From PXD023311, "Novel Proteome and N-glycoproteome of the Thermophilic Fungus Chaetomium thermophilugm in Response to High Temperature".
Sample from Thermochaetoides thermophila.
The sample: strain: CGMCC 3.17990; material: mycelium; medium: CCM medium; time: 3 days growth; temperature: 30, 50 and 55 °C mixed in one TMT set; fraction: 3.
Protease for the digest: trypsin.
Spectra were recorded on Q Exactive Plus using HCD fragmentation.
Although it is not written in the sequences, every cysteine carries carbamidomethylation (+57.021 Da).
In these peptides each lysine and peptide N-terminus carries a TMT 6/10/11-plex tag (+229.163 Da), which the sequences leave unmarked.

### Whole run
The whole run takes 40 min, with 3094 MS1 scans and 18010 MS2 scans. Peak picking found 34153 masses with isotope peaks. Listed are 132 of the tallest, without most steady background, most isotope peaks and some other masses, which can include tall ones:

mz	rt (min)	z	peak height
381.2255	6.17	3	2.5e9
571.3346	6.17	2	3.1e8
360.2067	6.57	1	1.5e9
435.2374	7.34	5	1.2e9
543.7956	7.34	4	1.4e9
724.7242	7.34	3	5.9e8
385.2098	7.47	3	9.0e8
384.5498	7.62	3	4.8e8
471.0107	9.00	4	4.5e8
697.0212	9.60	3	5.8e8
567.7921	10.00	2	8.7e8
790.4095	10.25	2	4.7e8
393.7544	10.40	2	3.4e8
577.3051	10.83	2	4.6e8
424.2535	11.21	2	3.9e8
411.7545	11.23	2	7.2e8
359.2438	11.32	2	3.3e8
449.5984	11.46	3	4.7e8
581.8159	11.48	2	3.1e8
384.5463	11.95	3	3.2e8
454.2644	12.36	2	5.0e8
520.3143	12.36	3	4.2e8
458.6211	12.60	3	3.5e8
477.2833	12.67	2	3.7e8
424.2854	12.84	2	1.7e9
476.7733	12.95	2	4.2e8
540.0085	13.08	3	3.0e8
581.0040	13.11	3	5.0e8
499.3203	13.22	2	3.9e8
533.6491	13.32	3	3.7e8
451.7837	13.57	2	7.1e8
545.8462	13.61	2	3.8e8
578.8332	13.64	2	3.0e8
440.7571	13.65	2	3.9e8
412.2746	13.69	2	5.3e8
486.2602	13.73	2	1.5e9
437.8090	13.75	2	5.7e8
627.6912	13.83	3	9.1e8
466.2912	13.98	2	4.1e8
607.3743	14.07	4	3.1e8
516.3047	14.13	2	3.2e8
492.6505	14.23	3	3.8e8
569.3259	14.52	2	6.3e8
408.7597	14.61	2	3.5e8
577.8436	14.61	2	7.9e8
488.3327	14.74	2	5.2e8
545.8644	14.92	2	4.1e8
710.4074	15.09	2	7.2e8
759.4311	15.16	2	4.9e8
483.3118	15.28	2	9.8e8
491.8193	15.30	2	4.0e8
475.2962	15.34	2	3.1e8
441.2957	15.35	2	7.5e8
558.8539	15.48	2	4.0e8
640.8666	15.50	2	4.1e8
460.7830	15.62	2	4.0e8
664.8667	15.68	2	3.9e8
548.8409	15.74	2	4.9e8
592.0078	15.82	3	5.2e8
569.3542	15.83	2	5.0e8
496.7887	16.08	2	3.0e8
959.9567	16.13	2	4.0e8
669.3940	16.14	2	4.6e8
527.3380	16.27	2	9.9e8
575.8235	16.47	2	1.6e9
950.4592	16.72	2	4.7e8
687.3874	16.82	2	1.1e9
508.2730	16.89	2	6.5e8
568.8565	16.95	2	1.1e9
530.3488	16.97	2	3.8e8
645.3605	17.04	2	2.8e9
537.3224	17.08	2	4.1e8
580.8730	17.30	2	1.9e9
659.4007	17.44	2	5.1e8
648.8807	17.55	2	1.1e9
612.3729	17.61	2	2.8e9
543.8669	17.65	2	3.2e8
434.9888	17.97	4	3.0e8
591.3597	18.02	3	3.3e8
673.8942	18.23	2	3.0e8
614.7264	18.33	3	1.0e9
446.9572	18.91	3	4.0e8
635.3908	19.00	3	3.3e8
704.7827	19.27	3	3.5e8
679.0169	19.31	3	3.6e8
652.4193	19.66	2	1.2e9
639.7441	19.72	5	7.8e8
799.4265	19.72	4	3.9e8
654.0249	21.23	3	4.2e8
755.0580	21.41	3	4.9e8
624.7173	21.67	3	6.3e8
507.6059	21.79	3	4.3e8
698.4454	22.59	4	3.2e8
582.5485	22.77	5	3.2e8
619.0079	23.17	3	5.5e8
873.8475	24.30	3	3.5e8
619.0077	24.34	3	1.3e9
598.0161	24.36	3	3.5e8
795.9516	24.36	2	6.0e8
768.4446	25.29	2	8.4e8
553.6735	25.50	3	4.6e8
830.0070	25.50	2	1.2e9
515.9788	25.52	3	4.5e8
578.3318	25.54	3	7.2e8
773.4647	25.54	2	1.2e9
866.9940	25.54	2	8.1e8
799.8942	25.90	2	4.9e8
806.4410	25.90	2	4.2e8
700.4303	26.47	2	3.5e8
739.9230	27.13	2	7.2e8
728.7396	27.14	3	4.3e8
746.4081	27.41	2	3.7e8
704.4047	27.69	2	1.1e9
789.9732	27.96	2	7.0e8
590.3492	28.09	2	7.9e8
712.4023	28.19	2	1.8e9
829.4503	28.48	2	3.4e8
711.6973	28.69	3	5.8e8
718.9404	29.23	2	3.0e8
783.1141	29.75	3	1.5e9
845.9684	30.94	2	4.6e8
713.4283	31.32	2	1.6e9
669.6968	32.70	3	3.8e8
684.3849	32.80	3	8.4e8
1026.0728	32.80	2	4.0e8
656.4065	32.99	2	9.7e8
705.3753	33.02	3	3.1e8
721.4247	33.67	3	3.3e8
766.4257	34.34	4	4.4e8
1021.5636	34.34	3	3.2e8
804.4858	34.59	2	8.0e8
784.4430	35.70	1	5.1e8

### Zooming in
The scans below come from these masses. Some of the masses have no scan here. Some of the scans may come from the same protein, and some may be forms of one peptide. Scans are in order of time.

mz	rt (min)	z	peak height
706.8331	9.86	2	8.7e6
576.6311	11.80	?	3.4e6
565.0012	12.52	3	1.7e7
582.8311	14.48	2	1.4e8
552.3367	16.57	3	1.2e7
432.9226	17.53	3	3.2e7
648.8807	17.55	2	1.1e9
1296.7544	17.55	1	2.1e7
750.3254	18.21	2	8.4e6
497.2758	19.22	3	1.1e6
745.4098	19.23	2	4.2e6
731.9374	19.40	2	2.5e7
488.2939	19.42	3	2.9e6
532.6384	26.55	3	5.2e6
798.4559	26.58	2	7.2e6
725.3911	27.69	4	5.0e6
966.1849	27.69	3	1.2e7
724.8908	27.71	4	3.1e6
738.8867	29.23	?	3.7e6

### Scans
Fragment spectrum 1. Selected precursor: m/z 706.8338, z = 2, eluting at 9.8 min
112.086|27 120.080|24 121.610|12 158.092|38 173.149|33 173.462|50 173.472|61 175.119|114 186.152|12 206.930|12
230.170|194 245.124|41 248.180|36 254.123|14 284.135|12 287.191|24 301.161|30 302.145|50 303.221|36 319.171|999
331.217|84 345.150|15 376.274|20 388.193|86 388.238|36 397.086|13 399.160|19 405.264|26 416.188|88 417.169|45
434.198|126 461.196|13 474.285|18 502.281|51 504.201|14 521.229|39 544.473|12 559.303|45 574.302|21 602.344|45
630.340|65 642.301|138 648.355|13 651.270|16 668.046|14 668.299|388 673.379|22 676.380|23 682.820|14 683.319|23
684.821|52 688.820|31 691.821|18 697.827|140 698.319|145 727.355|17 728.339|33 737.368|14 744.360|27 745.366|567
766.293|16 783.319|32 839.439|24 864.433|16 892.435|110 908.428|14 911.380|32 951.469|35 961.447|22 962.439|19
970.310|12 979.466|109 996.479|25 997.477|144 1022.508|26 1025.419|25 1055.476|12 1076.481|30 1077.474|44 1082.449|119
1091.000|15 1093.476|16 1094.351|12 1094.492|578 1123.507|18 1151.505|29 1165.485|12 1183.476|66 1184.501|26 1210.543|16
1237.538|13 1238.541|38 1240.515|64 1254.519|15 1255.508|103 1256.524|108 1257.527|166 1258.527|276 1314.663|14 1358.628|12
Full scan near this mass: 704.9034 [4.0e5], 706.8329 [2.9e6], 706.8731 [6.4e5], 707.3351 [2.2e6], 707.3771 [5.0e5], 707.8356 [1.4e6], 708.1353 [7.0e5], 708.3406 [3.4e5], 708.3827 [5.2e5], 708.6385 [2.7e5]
Fragment assignments:
immonium R-NH3	112.086
immonium F	120.080
y1-NH3	158.092
y1	175.119
tag ion	230.170
y2-NH3	245.124
y3-H2O	301.161
y3-NH3	302.145
a1	303.221
y3	319.171
b1	331.217
b2	388.238
y4-H2O	416.188
y4-NH3	417.169
y4	434.198
a3	474.285
b3	502.281
y5-NH3	504.201
y5	521.229
b4	559.303
a5	602.344
b5	630.340
y6-NH3	651.270
y6	668.299
p-H2O++	697.827
p-NH3++	698.319
b6-H2O	727.355
b6-NH3	728.339
b6	745.366
y7-NH3	766.293
y7	783.319
a7	864.433
b7	892.435
y9	911.380
a8	951.469
b8-H2O	961.447
b8-NH3	962.439
b8	979.466
y10	1025.419
b9-H2O	1076.481
b9-NH3	1077.474
y11	1082.449
b9	1094.492
b10	1151.505
a11	1210.543
b11	1238.541
Peptide call: TGNGADFSN(deam)GSR [99%]
Protein: K Homology domain-containing protein (CTHT_0025510, G0S5Z9, Chaetomium thermophilum)

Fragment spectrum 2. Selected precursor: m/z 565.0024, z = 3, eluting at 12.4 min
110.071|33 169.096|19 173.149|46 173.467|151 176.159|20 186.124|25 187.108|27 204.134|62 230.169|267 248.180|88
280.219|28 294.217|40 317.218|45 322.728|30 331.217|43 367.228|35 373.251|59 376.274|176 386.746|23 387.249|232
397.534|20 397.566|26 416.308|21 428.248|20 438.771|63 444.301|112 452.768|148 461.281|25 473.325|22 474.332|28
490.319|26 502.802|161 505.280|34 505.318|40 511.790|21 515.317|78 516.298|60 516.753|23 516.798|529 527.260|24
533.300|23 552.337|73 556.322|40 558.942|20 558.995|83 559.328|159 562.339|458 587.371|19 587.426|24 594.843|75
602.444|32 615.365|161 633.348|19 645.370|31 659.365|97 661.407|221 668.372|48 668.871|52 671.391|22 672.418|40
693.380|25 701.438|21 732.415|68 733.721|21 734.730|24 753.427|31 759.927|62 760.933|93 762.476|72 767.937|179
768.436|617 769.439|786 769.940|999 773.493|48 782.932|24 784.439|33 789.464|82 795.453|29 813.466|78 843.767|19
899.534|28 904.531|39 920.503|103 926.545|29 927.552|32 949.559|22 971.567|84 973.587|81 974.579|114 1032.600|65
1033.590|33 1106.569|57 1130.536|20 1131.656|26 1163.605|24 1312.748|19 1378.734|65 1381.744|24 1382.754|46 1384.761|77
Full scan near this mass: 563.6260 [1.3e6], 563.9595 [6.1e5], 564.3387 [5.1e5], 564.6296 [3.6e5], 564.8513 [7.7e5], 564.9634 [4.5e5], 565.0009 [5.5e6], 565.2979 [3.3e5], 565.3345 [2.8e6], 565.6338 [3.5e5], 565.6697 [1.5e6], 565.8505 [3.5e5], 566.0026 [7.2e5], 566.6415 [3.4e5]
Fragment assignments:
tag ion	230.169
b1++	294.217
b2++	322.728
y1	376.274
b3++	387.249
b4++	452.768
y2	505.318
b5++	516.798
p-H2O+++	558.995
p-NH3+++	559.328
y3	562.339
b1	587.426
b7++	594.843
b8++	659.365
y4	661.407
b3	773.493
y5	789.464
b4	904.531
y6	920.503
y8	1106.569
b6	1131.656
Peptide call: KGEMQVGEK [99%]
Protein: Ribosome maturation protein SDO1 (CTHT_0026450, G0S6J6, Chaetomium thermophilum)

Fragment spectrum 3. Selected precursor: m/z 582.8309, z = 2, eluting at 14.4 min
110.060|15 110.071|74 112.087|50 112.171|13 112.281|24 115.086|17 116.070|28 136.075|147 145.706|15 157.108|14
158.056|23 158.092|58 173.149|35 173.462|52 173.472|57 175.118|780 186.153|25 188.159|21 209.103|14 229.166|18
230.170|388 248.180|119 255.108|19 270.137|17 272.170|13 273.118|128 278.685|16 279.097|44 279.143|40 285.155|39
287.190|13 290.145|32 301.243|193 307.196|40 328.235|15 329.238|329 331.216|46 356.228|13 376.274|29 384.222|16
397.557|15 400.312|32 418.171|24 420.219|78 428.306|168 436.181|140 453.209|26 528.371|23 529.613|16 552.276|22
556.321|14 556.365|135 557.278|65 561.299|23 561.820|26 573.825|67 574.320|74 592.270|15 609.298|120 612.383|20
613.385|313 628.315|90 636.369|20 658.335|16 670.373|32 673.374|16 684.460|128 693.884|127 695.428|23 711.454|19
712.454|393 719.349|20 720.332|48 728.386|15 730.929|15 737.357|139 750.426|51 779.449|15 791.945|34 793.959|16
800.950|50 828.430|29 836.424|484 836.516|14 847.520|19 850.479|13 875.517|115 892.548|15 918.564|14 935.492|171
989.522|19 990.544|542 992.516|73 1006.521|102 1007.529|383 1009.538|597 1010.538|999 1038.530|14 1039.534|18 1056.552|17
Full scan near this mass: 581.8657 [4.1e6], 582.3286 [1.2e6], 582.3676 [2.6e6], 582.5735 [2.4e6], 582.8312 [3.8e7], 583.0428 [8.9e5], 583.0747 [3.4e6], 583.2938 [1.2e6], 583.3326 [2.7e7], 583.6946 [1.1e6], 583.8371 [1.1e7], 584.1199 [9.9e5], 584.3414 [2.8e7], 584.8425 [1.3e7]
Fragment assignments:
immonium R-NH3	112.087
immonium Y	136.075
y1-H2O	157.108
y1-NH3	158.092
y1	175.118
tag ion	230.170
y2-NH3	273.118
internal YD	279.097
internal VQG	285.155
y2	290.145
a1	301.243
b1	329.238
internal VQGV	384.222
a2	400.312
b2	428.306
y3-NH3	436.181
y3	453.209
a3	528.371
y4	552.276
b3	556.365
p-H2O++	573.825
p-NH3++	574.320
y5-NH3	592.270
y5	609.298
b4	613.385
a5	684.460
b5-NH3	695.428
b5	712.454
y6-H2O	719.349
y6-NH3	720.332
y6	737.357
y7	836.424
a6	847.520
b6	875.517
b7	990.544
Peptide call: VVQGVYDR [99%]
Protein: K Homology domain-containing protein (CTHT_0025510, G0S5Z9, Chaetomium thermophilum)

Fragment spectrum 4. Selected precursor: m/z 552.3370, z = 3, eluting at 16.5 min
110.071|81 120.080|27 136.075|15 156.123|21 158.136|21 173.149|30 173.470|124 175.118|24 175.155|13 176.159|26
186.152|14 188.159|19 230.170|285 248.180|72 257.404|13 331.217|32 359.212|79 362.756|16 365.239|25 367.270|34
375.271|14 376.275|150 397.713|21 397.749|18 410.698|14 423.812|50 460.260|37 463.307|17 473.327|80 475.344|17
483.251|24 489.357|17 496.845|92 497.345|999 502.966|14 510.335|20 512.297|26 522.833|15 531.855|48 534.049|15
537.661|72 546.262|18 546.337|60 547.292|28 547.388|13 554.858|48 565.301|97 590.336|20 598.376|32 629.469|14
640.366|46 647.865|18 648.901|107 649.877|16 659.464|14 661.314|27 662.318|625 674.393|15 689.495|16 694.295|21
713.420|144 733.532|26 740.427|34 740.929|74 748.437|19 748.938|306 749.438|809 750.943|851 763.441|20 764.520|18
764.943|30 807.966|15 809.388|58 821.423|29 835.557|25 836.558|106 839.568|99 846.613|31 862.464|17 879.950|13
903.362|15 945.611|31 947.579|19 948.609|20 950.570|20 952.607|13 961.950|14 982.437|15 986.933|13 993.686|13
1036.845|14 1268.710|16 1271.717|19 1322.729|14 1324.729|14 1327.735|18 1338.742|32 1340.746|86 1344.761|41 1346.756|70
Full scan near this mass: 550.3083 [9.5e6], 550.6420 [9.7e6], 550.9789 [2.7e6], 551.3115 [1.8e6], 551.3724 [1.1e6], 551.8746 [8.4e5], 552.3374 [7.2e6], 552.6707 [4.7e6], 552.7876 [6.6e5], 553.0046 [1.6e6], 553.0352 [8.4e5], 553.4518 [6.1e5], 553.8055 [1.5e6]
Fragment assignments:
immonium F	120.080
tag ion	230.170
a1	331.217
b1	359.212
y2++	367.270
y1	376.275
y3++	423.812
b2	460.260
y4++	497.345
p-H2O+++	546.337
b3	547.292
y5++	554.858
y6++	598.376
b7++	640.366
y7++	648.901
b4	662.318
y2	733.532
b5	809.388
y3	846.613
y4	993.686
Peptide call: ETSN(deam)FIKK [99%]
Protein: Elongation factor 1-alpha (CTHT_0012210, G0S136, Chaetomium thermophilum)

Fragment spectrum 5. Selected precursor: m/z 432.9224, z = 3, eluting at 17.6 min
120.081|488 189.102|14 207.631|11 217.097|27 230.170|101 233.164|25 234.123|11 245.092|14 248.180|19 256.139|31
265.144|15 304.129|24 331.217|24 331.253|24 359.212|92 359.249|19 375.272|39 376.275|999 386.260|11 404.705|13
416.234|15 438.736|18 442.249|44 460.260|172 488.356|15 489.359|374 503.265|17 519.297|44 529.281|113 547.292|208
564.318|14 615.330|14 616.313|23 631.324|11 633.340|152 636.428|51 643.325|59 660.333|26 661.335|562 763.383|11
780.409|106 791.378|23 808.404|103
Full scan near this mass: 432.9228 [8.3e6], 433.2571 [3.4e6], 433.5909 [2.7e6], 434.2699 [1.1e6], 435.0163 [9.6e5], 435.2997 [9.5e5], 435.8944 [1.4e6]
Against scan 4, the neutral mass is about 358.24 Da lighter. Shared peaks include scan 4's b1, b2, b3 and y1.
Fragment assignments:
immonium F	120.081
tag ion	230.170
a1	331.217
b1	359.212
y1-NH3	359.249
y1	376.275
b2-H2O	442.249
b2	460.260
y2	489.359
a3	519.297
b3-H2O	529.281
b3	547.292
a4	633.340
y3	636.428
b4-H2O	643.325
b4	661.335
a5	780.409
b5-NH3	791.378
b5	808.404
Peptide call: ETSNFIK [99%]
Protein: Elongation factor 1-alpha (CTHT_0012210, G0S136, Chaetomium thermophilum)

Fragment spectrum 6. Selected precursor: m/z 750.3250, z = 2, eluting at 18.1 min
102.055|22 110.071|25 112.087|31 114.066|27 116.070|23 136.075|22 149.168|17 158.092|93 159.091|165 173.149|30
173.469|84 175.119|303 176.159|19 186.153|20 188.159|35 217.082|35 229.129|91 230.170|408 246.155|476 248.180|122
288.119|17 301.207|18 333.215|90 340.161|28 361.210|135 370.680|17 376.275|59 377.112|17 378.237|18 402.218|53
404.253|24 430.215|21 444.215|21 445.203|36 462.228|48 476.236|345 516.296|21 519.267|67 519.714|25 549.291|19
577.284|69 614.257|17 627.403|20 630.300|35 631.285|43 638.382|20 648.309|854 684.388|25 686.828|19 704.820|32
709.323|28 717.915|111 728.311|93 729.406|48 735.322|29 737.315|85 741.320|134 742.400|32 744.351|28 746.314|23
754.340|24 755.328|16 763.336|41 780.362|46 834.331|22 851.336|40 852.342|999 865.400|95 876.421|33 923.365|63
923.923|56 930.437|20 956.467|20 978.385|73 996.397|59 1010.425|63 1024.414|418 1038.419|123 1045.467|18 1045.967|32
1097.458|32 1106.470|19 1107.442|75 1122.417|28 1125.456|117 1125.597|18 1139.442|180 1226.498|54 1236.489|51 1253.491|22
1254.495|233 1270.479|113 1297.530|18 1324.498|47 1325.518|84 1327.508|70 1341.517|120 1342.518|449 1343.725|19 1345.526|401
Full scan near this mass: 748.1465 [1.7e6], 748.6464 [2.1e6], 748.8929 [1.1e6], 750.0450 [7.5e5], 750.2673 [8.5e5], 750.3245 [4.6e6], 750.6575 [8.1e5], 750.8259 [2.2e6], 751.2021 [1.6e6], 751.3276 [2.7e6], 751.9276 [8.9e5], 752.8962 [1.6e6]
Fragment assignments:
immonium E	102.055
immonium R-NH3	112.087
y1-NH3	158.092
immonium W	159.091
y1	175.119
internal DT	217.082
y2-NH3	229.129
tag ion	230.170
y2	246.155
internal SEA	288.119
a1	333.215
b1	361.210
internal DTC	377.112
y4-H2O	444.215
y4-NH3	445.203
y4	462.228
b2	476.236
a3	549.291
b3	577.284
y5-H2O	630.300
y5-NH3	631.285
y5	648.309
a4	709.323
b4	737.315
p-H2O++	741.320
y6-NH3	746.314
y6	763.336
b5-H2O	834.331
b5	852.342
y7	923.365
a6	1010.425
y8	1024.414
b6	1038.419
a7	1097.458
b7-H2O	1107.442
y9-NH3	1122.417
b7	1125.456
y9	1139.442
a8	1226.498
b8-H2O	1236.489
b8	1254.495
Peptide call: MDTCN(deam)WSEAR [99%]
Protein: Elongation factor 1-alpha (CTHT_0012210, G0S136, Chaetomium thermophilum)

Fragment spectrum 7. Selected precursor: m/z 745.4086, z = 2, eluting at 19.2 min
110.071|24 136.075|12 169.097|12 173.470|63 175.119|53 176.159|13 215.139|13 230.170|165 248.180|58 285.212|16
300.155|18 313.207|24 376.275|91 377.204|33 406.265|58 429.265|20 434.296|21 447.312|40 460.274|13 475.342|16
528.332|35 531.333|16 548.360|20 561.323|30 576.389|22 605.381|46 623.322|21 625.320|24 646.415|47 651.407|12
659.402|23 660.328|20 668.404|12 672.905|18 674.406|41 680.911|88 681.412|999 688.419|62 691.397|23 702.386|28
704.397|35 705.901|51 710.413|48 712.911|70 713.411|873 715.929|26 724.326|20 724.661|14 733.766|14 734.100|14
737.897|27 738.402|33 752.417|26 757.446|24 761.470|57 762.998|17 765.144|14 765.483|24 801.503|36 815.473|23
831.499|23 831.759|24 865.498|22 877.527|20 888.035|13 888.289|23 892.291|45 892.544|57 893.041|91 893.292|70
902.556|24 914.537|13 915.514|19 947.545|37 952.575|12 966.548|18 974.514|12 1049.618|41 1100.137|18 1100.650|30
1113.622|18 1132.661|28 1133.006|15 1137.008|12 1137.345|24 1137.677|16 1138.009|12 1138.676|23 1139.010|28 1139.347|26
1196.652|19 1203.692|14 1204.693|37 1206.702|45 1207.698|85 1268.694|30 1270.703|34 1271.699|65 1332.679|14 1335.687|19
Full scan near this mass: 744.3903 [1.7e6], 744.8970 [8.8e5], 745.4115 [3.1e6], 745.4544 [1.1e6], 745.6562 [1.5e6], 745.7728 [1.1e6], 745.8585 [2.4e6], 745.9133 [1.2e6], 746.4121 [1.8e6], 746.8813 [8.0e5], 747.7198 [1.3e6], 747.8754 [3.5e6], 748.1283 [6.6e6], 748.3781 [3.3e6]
Fragment assignments:
tag ion	230.170
y1	376.275
b1	377.204
y2	447.312
b2-CH4SO	460.274
y3-NH3	531.333
y3	548.360
b3-CH4SO	561.323
y4	605.381
b3	625.320
b4-CH4SO	674.406
y5-CH4SO	688.419
a4	710.413
p-CH4SO++	713.411
b4	738.402
y5	752.417
y6-CH4SO	801.503
y6	865.498
y7	966.548
y8-CH4SO	1049.618
y8	1113.622
Peptide call: M(ox)FTIM(ox)GTAK [90%]
Protein: K Homology domain-containing protein (CTHT_0025510, G0S5Z9, Chaetomium thermophilum)

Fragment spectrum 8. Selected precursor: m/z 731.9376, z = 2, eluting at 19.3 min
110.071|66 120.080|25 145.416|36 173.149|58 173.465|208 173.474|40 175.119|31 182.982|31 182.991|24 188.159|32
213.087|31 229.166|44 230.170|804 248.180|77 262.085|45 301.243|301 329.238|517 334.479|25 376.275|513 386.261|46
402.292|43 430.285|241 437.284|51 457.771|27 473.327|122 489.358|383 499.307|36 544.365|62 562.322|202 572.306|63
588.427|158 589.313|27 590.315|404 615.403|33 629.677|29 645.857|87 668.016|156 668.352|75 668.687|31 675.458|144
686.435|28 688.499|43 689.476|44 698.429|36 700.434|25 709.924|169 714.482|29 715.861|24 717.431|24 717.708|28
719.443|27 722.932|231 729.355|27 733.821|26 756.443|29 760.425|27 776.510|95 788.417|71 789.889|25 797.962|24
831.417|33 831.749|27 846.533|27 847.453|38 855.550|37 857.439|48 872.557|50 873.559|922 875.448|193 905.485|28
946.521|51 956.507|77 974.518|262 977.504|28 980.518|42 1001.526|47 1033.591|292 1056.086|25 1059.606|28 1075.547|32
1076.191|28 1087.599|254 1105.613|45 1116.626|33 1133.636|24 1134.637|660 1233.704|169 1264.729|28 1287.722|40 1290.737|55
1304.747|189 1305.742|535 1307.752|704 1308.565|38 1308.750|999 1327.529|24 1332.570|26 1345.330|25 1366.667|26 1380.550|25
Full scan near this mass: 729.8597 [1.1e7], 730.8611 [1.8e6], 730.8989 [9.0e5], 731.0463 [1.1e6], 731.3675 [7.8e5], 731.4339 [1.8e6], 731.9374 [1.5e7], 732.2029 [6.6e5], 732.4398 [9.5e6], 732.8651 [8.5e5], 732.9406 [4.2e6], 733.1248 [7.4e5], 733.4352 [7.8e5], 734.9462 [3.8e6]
Fragment assignments:
tag ion	230.170
internal TC	262.085
a1	301.243
b1	329.238
y1	376.275
a2	402.292
b2	430.285
y6++	437.284
y2	489.358
a3	562.322
b3-H2O	572.306
y3	588.427
b3	590.315
y4	675.458
p-H2O++	722.932
a5	760.425
y5	776.510
b5	788.417
a6	847.453
y6-H2O	855.550
b6-H2O	857.439
y6	873.559
b6	875.448
a7	946.521
b7-H2O	956.507
b7	974.518
y7	1033.591
a8	1059.606
b8	1087.599
y8-H2O	1116.626
y8	1134.637
Peptide call: VTCPTSVLK [99%]
Protein: Ribosome maturation protein SDO1 (CTHT_0026450, G0S6J6, Chaetomium thermophilum)

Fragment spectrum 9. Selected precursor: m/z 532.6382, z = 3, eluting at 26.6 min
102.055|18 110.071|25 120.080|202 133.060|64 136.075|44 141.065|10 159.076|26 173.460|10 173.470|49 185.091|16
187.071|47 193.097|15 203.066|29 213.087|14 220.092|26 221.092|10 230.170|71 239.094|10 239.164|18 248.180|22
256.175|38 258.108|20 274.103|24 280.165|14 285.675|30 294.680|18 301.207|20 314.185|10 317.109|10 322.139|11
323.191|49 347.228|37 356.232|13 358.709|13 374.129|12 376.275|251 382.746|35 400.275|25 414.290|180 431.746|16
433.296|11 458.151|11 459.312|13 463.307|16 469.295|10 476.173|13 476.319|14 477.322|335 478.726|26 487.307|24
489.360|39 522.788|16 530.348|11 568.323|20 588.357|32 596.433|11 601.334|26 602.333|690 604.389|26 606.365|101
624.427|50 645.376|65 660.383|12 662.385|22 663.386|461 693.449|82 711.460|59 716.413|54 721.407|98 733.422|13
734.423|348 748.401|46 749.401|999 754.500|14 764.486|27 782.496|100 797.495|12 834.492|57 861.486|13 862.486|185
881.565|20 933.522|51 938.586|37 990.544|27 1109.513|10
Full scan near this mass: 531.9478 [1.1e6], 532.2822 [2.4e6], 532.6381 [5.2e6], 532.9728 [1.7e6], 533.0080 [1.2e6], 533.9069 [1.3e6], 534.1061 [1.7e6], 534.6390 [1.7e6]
Fragment assignments:
immonium E	102.055
immonium F	120.080
internal GE-CO	159.076
internal GE	187.071
internal SD	203.066
tag ion	230.170
y2++	239.164
internal AGE	258.108
y3-H2O++	294.680
y4-H2O++	323.191
y5-H2O++	358.709
y1	376.275
b2	400.275
a3	459.312
b3-H2O	469.295
y2	477.322
b3	487.307
y3-H2O	588.357
b4	602.333
y3	606.365
y4-H2O	645.376
y4	663.386
y5-H2O	716.413
a5	721.407
y5	734.423
b5	749.401
a6	834.492
b6	862.486
b7	933.522
b8	990.544
Peptide call: GLSDFIAGETK [99%]
Protein: Ribosome maturation protein SDO1 (CTHT_0026450, G0S6J6, Chaetomium thermophilum)

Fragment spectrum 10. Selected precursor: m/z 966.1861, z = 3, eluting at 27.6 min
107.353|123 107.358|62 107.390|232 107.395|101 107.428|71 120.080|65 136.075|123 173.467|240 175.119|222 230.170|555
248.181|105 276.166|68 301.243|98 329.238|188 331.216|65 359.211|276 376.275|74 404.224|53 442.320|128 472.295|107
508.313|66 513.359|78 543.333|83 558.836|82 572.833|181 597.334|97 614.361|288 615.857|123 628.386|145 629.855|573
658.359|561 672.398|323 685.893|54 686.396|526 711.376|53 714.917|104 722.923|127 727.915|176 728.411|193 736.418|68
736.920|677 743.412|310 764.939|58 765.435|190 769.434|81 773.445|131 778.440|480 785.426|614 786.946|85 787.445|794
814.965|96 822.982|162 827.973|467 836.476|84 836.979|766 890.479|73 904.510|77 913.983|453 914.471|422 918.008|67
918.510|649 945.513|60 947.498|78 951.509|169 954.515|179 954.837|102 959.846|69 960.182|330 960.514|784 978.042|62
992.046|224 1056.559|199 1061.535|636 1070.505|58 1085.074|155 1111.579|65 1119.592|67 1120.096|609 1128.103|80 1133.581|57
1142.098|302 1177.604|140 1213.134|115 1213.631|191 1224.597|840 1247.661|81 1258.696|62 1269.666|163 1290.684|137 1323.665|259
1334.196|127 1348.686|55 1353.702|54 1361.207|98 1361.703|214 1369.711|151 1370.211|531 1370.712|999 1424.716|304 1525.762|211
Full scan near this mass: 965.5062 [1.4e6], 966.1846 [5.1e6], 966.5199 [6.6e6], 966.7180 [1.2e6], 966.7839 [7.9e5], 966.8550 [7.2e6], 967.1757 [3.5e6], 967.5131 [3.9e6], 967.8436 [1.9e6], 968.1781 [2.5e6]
Fragment assignments:
immonium F	120.080
immonium Y	136.075
y1	175.119
tag ion	230.170
y2	276.166
a1	331.216
b1	359.211
y3	404.224
b2	472.295
b5++	508.313
b3	543.333
b6++	572.833
y5-NH3	597.334
y5	614.361
b7++	629.855
b4	658.359
b8++	686.396
y6-NH3	711.376
b9-H2O++	727.915
b9-H2O++ iso1	728.411
b9++	736.920
b10-H2O++	778.440
y7	785.426
b10++	787.445
b11-H2O++	827.973
b11++	836.979
y8	914.471
b12++	918.510
p-H2O+++	960.182
p-NH3+++	960.514
b13++	992.046
b14++	1056.559
y9	1061.535
b15++	1085.074
y17-NH3++	1111.579
y17++	1120.096
b16-NH3++	1133.581
b16++	1142.098
y18++	1177.604
y19++	1213.134
y19++ iso1	1213.631
y10	1224.597
b7	1258.696
y20++	1269.666
y11	1323.665
y12	1424.716
y13	1525.762
Peptide call: ELADKENLTTVYFEGNPLQTR [99%]
Protein: Protein phosphatase 1 regulatory subunit 7 (CTHT_0056940, G0SCE6, Chaetomium thermophilum)

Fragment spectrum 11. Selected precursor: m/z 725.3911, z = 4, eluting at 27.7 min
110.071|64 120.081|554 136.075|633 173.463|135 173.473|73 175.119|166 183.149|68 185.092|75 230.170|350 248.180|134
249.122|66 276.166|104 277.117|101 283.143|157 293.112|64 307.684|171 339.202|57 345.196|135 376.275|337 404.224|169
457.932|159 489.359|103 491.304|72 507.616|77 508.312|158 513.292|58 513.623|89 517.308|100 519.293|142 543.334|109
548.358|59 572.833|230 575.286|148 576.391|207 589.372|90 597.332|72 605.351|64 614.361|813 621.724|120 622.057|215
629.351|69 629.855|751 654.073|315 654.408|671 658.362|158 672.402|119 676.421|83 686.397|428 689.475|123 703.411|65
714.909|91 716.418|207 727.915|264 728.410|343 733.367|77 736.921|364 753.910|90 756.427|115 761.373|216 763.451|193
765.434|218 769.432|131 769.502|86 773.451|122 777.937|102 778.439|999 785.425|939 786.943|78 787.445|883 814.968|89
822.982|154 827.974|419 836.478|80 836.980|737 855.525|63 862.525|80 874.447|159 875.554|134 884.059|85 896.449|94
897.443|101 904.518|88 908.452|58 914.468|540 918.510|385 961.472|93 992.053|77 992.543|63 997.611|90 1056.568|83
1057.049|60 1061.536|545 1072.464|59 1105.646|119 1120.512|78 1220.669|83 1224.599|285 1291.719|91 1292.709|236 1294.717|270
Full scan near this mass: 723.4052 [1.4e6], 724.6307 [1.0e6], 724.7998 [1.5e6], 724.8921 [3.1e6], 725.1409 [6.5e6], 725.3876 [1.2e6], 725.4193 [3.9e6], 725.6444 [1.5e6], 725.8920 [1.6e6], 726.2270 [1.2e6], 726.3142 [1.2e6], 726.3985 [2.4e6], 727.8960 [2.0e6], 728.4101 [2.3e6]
Fragment assignments:
immonium F	120.081
immonium Y	136.075
y1	175.119
tag ion	230.170
internal FE-CO	249.122
y2	276.166
internal FE	277.117
y5++	307.684
internal PLQ	339.202
y3	404.224
b5++	508.312
y4	517.308
b3	543.334
b6++	572.833
y5-NH3	597.332
y5	614.361
b7++	629.855
b4	658.362
b8++	686.397
b9-H2O++	727.915
y6	728.410
b9++	736.921
b10-H2O++	778.439
y7	785.425
b10++	787.445
b11-H2O++	827.974
b11++	836.980
y8-H2O	896.449
y8-NH3	897.443
y8	914.468
b12++	918.510
b13++	992.053
b5-H2O	997.611
b14++	1056.568
y9	1061.536
y10	1224.599
Peptide call: ELADKENLTTVYFEGNPLQTR at M+2 [99%]
Protein: Protein phosphatase 1 regulatory subunit 7 (CTHT_0056940, G0SCE6, Chaetomium thermophilum)

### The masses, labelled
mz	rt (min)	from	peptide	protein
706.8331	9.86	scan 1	TGNGADFSN(deam)GSR	K Homology domain-containing protein (G0S5Z9)
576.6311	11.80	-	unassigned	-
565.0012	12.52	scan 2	KGEMQVGEK	Ribosome maturation protein SDO1 (G0S6J6)
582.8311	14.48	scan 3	VVQGVYDR	K Homology domain-containing protein (G0S5Z9)
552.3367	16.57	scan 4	ETSN(deam)FIKK	Elongation factor 1-alpha (G0S136)
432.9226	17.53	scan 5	ETSNFIK	Elongation factor 1-alpha (G0S136)
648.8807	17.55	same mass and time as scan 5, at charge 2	ETSNFIK	Elongation factor 1-alpha (G0S136)
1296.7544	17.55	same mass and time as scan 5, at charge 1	ETSNFIK	Elongation factor 1-alpha (G0S136)
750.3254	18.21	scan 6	MDTCN(deam)WSEAR	Elongation factor 1-alpha (G0S136)
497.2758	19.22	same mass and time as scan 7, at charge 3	M(ox)FTIM(ox)GTAK	K Homology domain-containing protein (G0S5Z9)
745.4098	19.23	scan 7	M(ox)FTIM(ox)GTAK	K Homology domain-containing protein (G0S5Z9)
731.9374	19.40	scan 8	VTCPTSVLK	Ribosome maturation protein SDO1 (G0S6J6)
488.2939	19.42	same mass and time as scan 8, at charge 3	VTCPTSVLK	Ribosome maturation protein SDO1 (G0S6J6)
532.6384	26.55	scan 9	GLSDFIAGETK	Ribosome maturation protein SDO1 (G0S6J6)
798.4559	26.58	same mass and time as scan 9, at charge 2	GLSDFIAGETK	Ribosome maturation protein SDO1 (G0S6J6)
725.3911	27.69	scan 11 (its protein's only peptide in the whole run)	ELADKENLTTVYFEGNPLQTR at M+2	Protein phosphatase 1 regulatory subunit 7 (G0SCE6) (rests on one peptide)
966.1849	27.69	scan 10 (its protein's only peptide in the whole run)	ELADKENLTTVYFEGNPLQTR	Protein phosphatase 1 regulatory subunit 7 (G0SCE6) (rests on one peptide)
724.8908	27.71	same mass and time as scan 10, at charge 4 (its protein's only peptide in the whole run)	ELADKENLTTVYFEGNPLQTR	Protein phosphatase 1 regulatory subunit 7 (G0SCE6) (rests on one peptide)
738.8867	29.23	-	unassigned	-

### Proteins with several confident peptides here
- Scans 1, 3 and 7: 3 peptides of K Homology domain-containing protein (CTHT_0025510, G0S5Z9, Chaetomium thermophilum). These scans cover residues 89-96, 240-251 and 324-332 of its 373 residues.
- Scans 2, 8 and 9: 3 peptides of Ribosome maturation protein SDO1 (CTHT_0026450, G0S6J6, Chaetomium thermophilum). These scans cover residues 91-99, 226-234 and 324-334 of its 350 residues.
- Scans 4, 5 and 6: 3 peptides of Elongation factor 1-alpha (CTHT_0012210, G0S136, Chaetomium thermophilum). These scans cover residues 156-165 and 172-179 of its 460 residues.